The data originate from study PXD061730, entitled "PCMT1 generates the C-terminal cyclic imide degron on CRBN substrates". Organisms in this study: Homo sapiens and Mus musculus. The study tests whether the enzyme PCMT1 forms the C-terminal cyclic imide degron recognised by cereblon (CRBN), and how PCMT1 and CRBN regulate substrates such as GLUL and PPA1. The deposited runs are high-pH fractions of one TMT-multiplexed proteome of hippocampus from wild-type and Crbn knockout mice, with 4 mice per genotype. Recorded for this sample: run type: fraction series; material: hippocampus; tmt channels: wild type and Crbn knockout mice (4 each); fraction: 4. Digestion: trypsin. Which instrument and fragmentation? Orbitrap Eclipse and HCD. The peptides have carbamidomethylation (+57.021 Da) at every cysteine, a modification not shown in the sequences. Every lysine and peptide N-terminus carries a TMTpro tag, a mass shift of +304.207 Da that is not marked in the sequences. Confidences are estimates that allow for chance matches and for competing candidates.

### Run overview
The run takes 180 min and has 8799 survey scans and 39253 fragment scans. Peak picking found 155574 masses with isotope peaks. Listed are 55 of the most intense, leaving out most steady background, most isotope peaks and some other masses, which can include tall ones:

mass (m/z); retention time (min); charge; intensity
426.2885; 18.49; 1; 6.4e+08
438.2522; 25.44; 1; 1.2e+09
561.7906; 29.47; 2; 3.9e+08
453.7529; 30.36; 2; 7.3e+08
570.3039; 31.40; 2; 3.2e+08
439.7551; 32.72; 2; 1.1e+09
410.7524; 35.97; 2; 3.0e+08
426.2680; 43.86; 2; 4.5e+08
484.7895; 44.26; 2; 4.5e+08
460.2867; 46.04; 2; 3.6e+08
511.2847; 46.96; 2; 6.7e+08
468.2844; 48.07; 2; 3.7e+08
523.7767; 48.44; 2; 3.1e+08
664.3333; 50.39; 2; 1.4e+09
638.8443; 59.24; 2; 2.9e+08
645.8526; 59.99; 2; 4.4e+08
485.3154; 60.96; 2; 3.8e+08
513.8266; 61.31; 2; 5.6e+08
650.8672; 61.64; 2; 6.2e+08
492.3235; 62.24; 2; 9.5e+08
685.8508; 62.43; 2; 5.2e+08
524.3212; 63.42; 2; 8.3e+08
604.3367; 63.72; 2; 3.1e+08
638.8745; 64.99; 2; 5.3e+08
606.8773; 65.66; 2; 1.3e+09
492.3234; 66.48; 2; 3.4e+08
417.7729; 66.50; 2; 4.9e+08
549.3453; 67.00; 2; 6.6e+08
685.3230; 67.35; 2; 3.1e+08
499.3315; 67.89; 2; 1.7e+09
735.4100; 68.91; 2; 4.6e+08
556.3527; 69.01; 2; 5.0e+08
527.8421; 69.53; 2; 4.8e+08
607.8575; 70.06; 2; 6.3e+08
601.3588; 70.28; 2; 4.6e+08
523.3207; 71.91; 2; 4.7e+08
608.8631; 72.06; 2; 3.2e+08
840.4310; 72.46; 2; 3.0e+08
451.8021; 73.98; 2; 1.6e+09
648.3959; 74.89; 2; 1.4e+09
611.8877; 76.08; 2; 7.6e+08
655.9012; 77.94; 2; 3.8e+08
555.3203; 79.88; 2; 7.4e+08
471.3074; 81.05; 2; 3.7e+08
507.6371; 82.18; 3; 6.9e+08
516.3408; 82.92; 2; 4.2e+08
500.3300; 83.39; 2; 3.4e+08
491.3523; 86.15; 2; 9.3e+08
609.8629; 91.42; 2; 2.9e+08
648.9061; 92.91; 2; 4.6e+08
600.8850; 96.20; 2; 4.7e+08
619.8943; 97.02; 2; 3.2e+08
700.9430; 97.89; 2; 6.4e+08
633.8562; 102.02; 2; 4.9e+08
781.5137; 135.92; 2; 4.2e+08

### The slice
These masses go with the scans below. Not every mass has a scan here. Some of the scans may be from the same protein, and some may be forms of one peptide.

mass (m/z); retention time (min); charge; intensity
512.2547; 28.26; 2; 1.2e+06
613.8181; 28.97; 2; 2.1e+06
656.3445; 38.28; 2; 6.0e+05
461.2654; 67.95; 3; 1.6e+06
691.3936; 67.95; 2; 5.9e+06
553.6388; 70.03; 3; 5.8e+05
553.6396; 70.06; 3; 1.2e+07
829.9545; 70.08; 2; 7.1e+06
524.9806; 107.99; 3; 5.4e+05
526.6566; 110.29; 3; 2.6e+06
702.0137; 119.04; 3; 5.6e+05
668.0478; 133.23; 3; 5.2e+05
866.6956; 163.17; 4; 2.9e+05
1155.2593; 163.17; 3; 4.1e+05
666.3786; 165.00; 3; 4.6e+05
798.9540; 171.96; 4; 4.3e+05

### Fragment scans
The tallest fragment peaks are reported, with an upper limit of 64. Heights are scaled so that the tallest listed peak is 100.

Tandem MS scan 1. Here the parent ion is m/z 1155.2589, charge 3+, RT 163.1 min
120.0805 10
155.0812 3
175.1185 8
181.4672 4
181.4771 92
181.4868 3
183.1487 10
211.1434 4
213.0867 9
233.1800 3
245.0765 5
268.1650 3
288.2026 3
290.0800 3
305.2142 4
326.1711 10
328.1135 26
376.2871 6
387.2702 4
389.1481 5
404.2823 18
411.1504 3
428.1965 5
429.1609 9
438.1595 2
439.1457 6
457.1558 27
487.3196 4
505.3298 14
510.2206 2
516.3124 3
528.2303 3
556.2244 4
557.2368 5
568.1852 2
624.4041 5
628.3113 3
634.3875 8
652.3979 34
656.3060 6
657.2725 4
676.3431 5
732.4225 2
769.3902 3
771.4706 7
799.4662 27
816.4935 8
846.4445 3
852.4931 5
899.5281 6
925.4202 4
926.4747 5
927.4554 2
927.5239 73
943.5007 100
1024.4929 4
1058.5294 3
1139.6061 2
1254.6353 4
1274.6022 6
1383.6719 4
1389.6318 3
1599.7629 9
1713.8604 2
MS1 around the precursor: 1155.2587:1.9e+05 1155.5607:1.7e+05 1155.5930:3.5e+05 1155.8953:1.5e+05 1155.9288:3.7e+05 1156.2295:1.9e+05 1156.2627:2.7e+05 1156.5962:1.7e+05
Peak labels:
y1 +R: 175.1185
y2 +I: 288.2026
y3 +V: 387.2702
y4 +E: 516.3124
y5 +C: 676.3431
y7 +GL: 846.4445
y8 +P: 943.5007
y9 +D: 1058.5294
y11 +SE: 1274.6022
y12 +D: 1389.6318
y14 +PL: 1599.7629
b1 +V: 404.2823
b2 +T: 505.3298
b3 +F: 652.3979
b4 +F: 799.4662
b5 +Q: 927.5239
b7 +PD: 1139.6061
b8 +D: 1254.6353
b9 +E: 1383.6719
y8-NH3: 926.4747
b2-H2O: 487.3196
b3-H2O: 634.3875
a1: 376.2871
a3: 624.4041
a4: 771.4706
a5: 899.5281
int PG: 155.0812
int LP-CO: 183.1487
int LP: 211.1434
int PD: 213.0867
int DE: 245.0765
int PGL: 268.1650
int CE: 290.0800
int PLD: 326.1711
int PDD: 328.1135
int CEV: 389.1481
int PGLC: 428.1965
int SEDP: 429.1609
int PDDE: 457.1558
int PDDEV: 556.2244
int PGLCE: 557.2368
int PGLCEV: 656.3060
int PLDSED: 657.2725
F immonium: 120.0805
cleaved tag: 305.2142
Proposed peptide: VTFFQPDDEVVGILPLDSEDPGLCEVIR
How sure: very high, 99%
Other candidates: n/a
Source protein: Quinone oxidoreductase-like protein 1 (Cryzl1, Q921W4)

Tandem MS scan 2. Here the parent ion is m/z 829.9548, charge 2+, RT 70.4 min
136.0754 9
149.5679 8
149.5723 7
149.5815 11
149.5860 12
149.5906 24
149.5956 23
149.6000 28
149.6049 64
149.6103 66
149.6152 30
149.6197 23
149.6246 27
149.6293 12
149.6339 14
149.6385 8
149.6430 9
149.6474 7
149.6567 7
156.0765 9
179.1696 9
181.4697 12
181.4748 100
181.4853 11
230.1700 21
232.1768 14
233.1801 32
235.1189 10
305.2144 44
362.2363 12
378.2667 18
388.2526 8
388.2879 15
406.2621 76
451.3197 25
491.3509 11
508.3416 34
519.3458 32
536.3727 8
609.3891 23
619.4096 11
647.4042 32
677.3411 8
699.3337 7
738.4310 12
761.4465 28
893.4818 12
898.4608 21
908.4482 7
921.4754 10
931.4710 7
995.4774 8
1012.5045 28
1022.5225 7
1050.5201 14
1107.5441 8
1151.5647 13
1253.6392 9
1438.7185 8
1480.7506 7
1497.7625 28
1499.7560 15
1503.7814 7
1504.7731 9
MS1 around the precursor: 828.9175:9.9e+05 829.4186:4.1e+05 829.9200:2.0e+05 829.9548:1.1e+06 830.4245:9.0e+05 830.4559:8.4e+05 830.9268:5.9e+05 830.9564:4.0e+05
Peak labels:
y1 +K: 451.3197
y2 +G: 508.3416
y3 +T: 609.3891
y4 +E: 738.4310
y5 +C: 898.4608
y6 +N: 1012.5045
y8 +LQ: 1253.6392
b1 +T: 406.2621
b2 +L: 519.3458
b3 +Q: 647.4042
b4 +N: 761.4465
b5 +C: 921.4754
b6 +E: 1050.5201
b7 +T: 1151.5647
y6-NH3: 995.4774
a1: 378.2667
a2: 491.3509
a3: 619.4096
a5: 893.4818
a6: 1022.5225
cleaved tag: 305.2144
Proposed peptide: TLQNCETGK
How sure: very high, 99%
Other candidates: n/a
Source protein: ADP-ribose glycohydrolase MACROD1 (Macrod1, Q922B1)

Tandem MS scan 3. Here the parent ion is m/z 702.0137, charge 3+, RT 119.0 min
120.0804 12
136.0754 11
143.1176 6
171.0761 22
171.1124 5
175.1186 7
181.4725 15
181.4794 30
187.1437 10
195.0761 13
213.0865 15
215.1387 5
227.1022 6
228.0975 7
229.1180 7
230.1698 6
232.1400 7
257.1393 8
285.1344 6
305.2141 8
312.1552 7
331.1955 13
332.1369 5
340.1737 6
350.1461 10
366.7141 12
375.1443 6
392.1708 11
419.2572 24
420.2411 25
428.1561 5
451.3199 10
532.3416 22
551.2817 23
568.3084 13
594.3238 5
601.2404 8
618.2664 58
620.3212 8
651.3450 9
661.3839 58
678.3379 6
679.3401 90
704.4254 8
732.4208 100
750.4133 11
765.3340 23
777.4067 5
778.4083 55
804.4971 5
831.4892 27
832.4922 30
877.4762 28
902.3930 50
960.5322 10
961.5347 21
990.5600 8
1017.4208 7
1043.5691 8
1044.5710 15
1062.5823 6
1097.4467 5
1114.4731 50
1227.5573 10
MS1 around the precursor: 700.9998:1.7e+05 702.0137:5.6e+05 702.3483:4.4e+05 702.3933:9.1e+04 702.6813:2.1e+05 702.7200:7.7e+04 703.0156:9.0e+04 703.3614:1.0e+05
Peak labels:
y1 +R: 175.1186
y2 +G: 232.1400
y3 +C: 392.1708
y5 +PE: 618.2664
y6 +F: 765.3340
y7 +H: 902.3930
y8 +D: 1017.4208
y9 +P: 1114.4731
y10 +L: 1227.5573
b1 +D: 420.2411
b2 +M: 551.2817
b3 +Q: 679.3401
b4 +V: 778.4083
b5 +V: 877.4762
b6 +L: 990.5600
y3-NH3: 375.1443
y5-NH3: 601.2404
y9-NH3: 1097.4467
a3: 651.3450
a4: 750.4133
int PD: 213.0865
int PE: 227.1022
int HF-CO: 257.1393
int HF: 285.1344
int PDH: 350.1461
F immonium: 120.0804
cleaved tag: 305.2141
Proposed peptide: DMQVVLPDHFPECGR
How sure: very high, 99%
Other candidates: n/a
Source protein: Potassium channel tetramerisation domain containing 12b (Kctd12b, Q8C7J6)

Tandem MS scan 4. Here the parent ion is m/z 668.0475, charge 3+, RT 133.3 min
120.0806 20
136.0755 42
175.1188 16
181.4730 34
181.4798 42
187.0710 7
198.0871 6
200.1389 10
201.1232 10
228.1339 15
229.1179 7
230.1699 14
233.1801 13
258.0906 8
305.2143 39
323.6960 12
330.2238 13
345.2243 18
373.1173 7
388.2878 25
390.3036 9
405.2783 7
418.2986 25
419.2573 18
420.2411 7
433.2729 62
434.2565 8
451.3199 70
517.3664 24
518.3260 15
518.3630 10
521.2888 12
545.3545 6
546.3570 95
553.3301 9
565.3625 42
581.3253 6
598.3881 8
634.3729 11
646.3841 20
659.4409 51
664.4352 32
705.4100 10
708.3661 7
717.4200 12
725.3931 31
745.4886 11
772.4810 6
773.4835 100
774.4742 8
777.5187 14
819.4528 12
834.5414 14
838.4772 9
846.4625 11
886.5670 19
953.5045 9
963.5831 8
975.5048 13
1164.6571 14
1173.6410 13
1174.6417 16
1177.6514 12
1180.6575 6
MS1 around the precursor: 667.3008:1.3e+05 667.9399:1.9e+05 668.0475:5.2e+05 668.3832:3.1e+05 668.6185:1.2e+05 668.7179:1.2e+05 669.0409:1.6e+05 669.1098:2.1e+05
Peak labels:
y1 +K: 451.3199
y2 +N: 565.3625
y3 +C: 725.3931
y4 +L: 838.4772
y5 +D: 953.5045
b1 +Q: 433.2729
b2 +I: 546.3570
b3 +L: 659.4409
b4 +N: 773.4835
b5 +I: 886.5670
b7 +YD: 1164.6571
y3-NH3: 708.3661
a1: 405.2783
a2: 518.3630
a4: 745.4886
int LN-CO: 200.1389
int DL-CO: 201.1232
int LN: 228.1339
int DL: 229.1179
Y immonium: 136.0755
cleaved tag: 305.2143
Proposed peptide: QILNIYDLCNK
How sure: very high, 99%
Other candidates: n/a
Source protein: Vacuolar protein sorting-associated protein 11 homolog (Vps11, Q91W86)

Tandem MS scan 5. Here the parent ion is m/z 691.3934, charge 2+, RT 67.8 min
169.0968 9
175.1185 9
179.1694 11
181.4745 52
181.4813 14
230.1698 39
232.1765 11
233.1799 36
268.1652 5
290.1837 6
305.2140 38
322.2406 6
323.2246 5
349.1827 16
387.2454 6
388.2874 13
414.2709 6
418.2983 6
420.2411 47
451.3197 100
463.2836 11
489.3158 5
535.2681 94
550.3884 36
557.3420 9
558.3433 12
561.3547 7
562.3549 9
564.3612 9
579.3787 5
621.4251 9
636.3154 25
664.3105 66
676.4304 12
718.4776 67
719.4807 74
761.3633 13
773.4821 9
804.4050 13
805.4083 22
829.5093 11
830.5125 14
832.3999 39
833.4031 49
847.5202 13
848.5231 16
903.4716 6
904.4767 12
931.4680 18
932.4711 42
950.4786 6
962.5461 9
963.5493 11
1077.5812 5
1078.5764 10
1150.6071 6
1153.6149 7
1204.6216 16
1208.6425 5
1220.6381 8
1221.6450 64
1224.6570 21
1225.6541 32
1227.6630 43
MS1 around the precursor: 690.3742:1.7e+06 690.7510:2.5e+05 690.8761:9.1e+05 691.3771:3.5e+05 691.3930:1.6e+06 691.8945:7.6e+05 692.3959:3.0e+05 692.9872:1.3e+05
Peak labels:
y1 +K: 451.3197
y2 +V: 550.3884
y3 +A: 621.4251
y4 +P: 718.4776
y5 +E: 847.5202
y6 +D: 962.5461
b1 +D: 420.2411
b2 +D: 535.2681
b3 +E: 664.3105
b4 +P: 761.3633
b5 +A: 832.3999
b6 +V: 931.4680
y5-H2O: 829.5093
a3: 636.3154
a5: 804.4050
a6: 903.4716
int PAV: 268.1652
cleaved tag: 305.2140
y6 isotope: 963.5493
Proposed peptide: DDEPAVK
How sure: very high, 99%
Other candidates: n/a
Source protein: Quinone oxidoreductase-like protein 1 (Cryzl1, Q921W4)

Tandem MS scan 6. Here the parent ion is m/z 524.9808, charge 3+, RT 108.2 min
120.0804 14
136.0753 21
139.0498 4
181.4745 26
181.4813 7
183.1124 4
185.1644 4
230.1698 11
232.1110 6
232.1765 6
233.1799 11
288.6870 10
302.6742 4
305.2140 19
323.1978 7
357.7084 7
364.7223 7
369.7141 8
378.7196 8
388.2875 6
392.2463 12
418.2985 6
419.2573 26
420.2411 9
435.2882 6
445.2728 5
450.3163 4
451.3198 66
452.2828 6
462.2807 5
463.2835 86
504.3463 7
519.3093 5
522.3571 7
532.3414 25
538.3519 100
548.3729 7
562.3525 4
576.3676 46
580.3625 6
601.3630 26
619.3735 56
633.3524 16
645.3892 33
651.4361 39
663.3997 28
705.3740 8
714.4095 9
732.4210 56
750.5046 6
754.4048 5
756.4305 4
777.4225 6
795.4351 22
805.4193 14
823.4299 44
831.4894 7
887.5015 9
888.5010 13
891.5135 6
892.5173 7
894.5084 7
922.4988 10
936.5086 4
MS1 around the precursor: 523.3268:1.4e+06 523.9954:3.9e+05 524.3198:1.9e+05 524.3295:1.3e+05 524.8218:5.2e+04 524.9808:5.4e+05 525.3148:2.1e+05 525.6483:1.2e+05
Peak labels:
y1 +K: 451.3198
y2 +S: 538.3519
y3 +I: 651.4361
y4 +V: 750.5046
b1 +S: 392.2463
b2 +A: 463.2835
b3 +L: 576.3676
b4 +S: 663.3997
b5 +C: 823.4299
b6 +V: 922.4988
y5-H2O: 892.5173
b2-H2O: 445.2728
b4-H2O: 645.3892
b5-H2O: 805.4193
a2: 435.2882
a3: 548.3729
a5: 795.4351
a6: 894.5084
precursor-NH3+++: 519.3093
cleaved tag: 305.2140
Proposed peptide: SALSCVISK
How sure: very high, 99%
Other candidates: n/a
Source protein: Tyrosine-protein kinase BAZ1B (Baz1b, Q9Z277)

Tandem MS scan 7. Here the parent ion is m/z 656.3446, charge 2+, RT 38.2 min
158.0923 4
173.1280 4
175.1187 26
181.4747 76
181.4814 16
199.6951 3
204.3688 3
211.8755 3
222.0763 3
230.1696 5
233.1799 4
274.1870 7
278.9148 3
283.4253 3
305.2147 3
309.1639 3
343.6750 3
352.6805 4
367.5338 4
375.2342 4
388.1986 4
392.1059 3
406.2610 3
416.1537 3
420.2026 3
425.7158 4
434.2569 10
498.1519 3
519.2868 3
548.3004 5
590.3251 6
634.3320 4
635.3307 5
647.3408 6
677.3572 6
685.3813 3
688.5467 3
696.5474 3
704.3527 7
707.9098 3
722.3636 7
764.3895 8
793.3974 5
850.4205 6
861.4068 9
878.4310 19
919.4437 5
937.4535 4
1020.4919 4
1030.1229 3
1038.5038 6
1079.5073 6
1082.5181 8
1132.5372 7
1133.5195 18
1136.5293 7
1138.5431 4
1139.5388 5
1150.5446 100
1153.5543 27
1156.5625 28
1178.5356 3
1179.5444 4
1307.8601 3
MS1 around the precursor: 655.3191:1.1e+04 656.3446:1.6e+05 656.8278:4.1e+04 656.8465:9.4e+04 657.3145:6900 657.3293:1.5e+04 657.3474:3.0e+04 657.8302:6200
Peak labels:
y1 +R: 175.1187
y2 +V: 274.1870
y3 +T: 375.2342
y5 +GS: 519.2868
y6 +A: 590.3251
y7 +S: 677.3572
y8 +S: 764.3895
y9 +N: 878.4310
b1 +E: 434.2569
b2 +N: 548.3004
b3 +S: 635.3307
b4 +S: 722.3636
b5 +A: 793.3974
b6 +G: 850.4205
b7 +S: 937.4535
b8 +T: 1038.5038
y1-NH3: 158.0923
y9-NH3: 861.4068
b4-H2O: 704.3527
b7-H2O: 919.4437
b8-H2O: 1020.4919
a1: 406.2610
precursor-H2O++: 647.3408
cleaved tag: 305.2147
Proposed peptide: ENSSAGSTVR
How sure: very high, 99%
Other candidates: n/a
Source protein: A-kinase anchor protein SPHKAP (Sphkap, Q6NSW3)

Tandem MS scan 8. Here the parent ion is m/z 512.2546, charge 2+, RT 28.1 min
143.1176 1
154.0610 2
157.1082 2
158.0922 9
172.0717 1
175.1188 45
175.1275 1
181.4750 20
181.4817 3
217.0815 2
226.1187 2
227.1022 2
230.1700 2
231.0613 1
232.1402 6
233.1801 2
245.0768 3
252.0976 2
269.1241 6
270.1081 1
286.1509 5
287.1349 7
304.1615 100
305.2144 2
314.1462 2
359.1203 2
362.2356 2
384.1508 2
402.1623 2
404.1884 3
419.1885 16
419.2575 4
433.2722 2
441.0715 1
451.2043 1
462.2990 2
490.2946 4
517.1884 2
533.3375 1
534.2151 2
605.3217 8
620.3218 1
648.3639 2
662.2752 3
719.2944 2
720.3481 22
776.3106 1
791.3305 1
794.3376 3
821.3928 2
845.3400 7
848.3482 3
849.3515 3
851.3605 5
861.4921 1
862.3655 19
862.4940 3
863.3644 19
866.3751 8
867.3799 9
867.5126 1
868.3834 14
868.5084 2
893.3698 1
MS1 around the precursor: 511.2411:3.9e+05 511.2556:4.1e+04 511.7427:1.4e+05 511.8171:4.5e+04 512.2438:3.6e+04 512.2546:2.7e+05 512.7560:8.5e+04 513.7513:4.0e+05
Peak labels:
y1 +R: 175.1188
y2 +E: 304.1615
y3 +D: 419.1885
y4 +D: 534.2151
y6 +GA: 662.2752
b1 +G: 362.2356
b2 +G: 419.2575
b3 +A: 490.2946
b4 +D: 605.3217
b5 +D: 720.3481
y1-H2O: 157.1082
y1-NH3: 158.0922
y2-H2O: 286.1509
y2-NH3: 287.1349
y3-NH3: 402.1623
y4-NH3: 517.1884
a3: 462.2990
int DE-CO: 217.0815
int DD: 231.0613
int DE: 245.0768
int GADD: 359.1203
cleaved tag: 305.2144
Proposed peptide: GGADDER
How sure: very high, 99%
Other candidates: n/a
Source protein: Eukaryotic translation initiation factor 3 subunit A (Eif3a, P23116)

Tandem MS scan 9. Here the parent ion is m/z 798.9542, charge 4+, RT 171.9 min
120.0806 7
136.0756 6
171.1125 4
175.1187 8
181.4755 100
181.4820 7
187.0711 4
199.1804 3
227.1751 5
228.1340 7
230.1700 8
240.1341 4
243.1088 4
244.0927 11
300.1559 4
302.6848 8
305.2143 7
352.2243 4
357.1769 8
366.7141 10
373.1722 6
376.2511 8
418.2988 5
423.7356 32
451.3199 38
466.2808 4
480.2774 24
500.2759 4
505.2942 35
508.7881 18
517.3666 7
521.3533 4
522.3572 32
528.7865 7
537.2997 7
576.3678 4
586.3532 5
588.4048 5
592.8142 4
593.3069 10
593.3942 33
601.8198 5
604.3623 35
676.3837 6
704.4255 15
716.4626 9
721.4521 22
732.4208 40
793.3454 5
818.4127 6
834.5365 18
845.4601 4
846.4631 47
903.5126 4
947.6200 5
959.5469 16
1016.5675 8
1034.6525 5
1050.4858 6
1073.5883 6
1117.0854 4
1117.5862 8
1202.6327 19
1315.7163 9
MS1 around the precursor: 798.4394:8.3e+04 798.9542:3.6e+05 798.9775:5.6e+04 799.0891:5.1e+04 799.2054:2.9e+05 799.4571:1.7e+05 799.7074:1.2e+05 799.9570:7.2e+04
Peak labels:
y1 +K: 451.3199
y2 +A: 522.3572
y3 +A: 593.3942
y4 +Q: 721.4521
y5 +I: 834.5365
y6 +L: 947.6200
y7 +S: 1034.6525
b1 +A: 376.2511
b2 +E: 505.2942
b3 +V: 604.3623
b4 +Q: 732.4208
b5 +N: 846.4631
b6 +L: 959.5469
b7 +G: 1016.5675
b8 +G: 1073.5883
b9 +E: 1202.6327
b10 +L: 1315.7163
y4-NH3: 704.4255
b3-H2O: 586.3532
a3: 576.3678
int LG: 171.1125
int GE: 187.0711
int LI-CO: 199.1804
int LI: 227.1751
int VQ: 228.1340
int QN: 243.1088
int GGE: 244.0927
int GEL: 300.1559
int EVQ: 357.1769
int SGLD: 373.1722
cleaved tag: 305.2143
Proposed peptide: AEVQNLGGELIVSGLDSATSLIQAAK
How sure: very high, 99%
Other candidates: n/a
Source protein: Isoform 2 of Catenin alpha-2 (Ctnna2, Q61301-2) (or a close relative)

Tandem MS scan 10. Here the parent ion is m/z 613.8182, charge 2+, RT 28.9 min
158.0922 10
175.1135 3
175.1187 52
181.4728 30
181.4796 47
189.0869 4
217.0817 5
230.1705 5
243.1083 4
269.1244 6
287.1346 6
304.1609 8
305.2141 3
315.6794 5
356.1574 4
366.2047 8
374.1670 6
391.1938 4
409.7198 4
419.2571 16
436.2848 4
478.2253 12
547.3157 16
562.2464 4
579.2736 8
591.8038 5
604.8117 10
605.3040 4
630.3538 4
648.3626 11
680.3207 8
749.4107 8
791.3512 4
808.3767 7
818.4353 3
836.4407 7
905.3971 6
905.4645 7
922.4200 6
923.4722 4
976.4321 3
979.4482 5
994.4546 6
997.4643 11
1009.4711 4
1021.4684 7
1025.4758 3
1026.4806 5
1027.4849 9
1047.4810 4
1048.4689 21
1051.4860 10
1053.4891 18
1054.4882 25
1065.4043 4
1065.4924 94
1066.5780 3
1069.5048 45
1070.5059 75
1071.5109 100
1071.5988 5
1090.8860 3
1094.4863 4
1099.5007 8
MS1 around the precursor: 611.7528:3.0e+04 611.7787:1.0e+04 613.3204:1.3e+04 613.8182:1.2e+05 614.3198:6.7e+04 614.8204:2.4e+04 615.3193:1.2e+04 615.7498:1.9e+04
Peak labels:
y1 +R: 175.1187
y2 +E: 304.1609
y3 +S: 391.1938
y4 +S: 478.2253
y5 +T: 579.2736
y6 +T: 680.3207
y7 +Q: 808.3767
b1 +N: 419.2571
b2 +Q: 547.3157
b3 +T: 648.3626
b4 +T: 749.4107
b5 +S: 836.4407
b6 +S: 923.4722
y1-NH3: 158.0922
y2-NH3: 287.1346
y3-NH3: 374.1670
y5-NH3: 562.2464
y7-NH3: 791.3512
b3-H2O: 630.3538
b5-H2O: 818.4353
b6-H2O: 905.4645
precursor-H2O++: 604.8117
precursor-NH3++: 605.3040
cleaved tag: 305.2141
Proposed peptide: NQTTSSER
How sure: very high, 99%
Other candidates: n/a
Source protein: Casein kinase I isoform gamma-1 (Csnk1g1, Q8BTH8)

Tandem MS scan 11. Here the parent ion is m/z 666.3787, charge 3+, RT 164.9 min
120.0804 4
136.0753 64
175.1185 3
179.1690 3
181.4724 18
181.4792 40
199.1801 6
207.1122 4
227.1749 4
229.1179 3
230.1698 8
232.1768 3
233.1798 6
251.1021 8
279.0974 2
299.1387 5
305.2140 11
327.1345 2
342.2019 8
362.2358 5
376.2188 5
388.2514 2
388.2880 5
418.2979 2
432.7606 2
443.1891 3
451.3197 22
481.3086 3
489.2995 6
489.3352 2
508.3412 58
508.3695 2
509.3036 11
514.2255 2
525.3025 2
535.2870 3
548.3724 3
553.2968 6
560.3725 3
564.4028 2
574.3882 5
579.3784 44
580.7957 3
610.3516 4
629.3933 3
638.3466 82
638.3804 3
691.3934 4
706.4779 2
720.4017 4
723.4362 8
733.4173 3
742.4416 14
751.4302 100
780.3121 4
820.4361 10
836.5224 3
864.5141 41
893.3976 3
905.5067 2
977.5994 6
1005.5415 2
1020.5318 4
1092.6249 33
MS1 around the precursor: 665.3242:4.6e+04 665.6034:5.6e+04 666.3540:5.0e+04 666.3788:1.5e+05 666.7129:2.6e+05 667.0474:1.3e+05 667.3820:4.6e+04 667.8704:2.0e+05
Peak labels:
y1 +K: 451.3197
y2 +G: 508.3412
y3 +A: 579.3784
y4 +Y: 742.4416
y5 +Y: 905.5067
y6 +D: 1020.5318
b1 +G: 362.2358
b2 +F: 509.3036
b3 +E: 638.3466
b4 +L: 751.4302
b5 +L: 864.5141
b6 +L: 977.5994
b7 +D: 1092.6249
b4-H2O: 733.4173
a2: 481.3086
a3: 610.3516
a4: 723.4362
a5: 836.5224
int LL-CO: 199.1801
int LL: 227.1749
int LD: 229.1179
int DY-CO: 251.1021
int DY: 279.0974
int YY-CO: 299.1387
int YY: 327.1345
int LLD: 342.2019
F immonium: 120.0804
Y immonium: 136.0753
cleaved tag: 305.2140
Proposed peptide: GFELLLDYYAGK
How sure: very high, 99%
Other candidates: n/a
Source protein: A-kinase anchor protein SPHKAP (Sphkap, Q6NSW3)

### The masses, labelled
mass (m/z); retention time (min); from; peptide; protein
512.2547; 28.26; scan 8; GGADDER; Eif3a
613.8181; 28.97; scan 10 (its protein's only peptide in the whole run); NQTTSSER; Csnk1g1 (rests on one peptide)
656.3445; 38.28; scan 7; ENSSAGSTVR; Sphkap
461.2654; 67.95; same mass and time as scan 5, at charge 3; DDEPAVK; Cryzl1
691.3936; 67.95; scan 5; DDEPAVK; Cryzl1
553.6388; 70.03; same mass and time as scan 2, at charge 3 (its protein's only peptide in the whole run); TLQNCETGK; Macrod1 (rests on one peptide)
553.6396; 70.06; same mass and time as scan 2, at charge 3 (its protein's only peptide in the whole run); TLQNCETGK; Macrod1 (rests on one peptide)
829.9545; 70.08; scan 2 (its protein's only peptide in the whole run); TLQNCETGK; Macrod1 (rests on one peptide)
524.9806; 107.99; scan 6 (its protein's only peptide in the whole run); SALSCVISK; Baz1b (rests on one peptide)
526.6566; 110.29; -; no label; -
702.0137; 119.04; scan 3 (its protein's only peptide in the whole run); DMQVVLPDHFPECGR; Kctd12b (rests on one peptide)
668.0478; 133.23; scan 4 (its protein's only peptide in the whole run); QILNIYDLCNK; Vps11 (rests on one peptide)
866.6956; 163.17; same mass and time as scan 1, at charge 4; VTFFQPDDEVVGILPLDSEDPGLCEVIR; Cryzl1
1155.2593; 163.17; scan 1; VTFFQPDDEVVGILPLDSEDPGLCEVIR; Cryzl1
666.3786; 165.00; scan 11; GFELLLDYYAGK; Sphkap
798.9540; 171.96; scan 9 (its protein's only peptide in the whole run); AEVQNLGGELIVSGLDSATSLIQAAK; Ctnna2 (or a close relative) (rests on one peptide)

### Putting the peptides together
- Scans 1 and 5: 2 peptides of Quinone oxidoreductase-like protein 1 (Cryzl1, Q921W4). These scans cover residues 77-104 and 232-238 of its 348 residues.
- Scans 7 and 11: 2 peptides of A-kinase anchor protein SPHKAP (Sphkap, Q6NSW3). These scans cover residues 969-978 and 1128-1139 of its 1687 residues.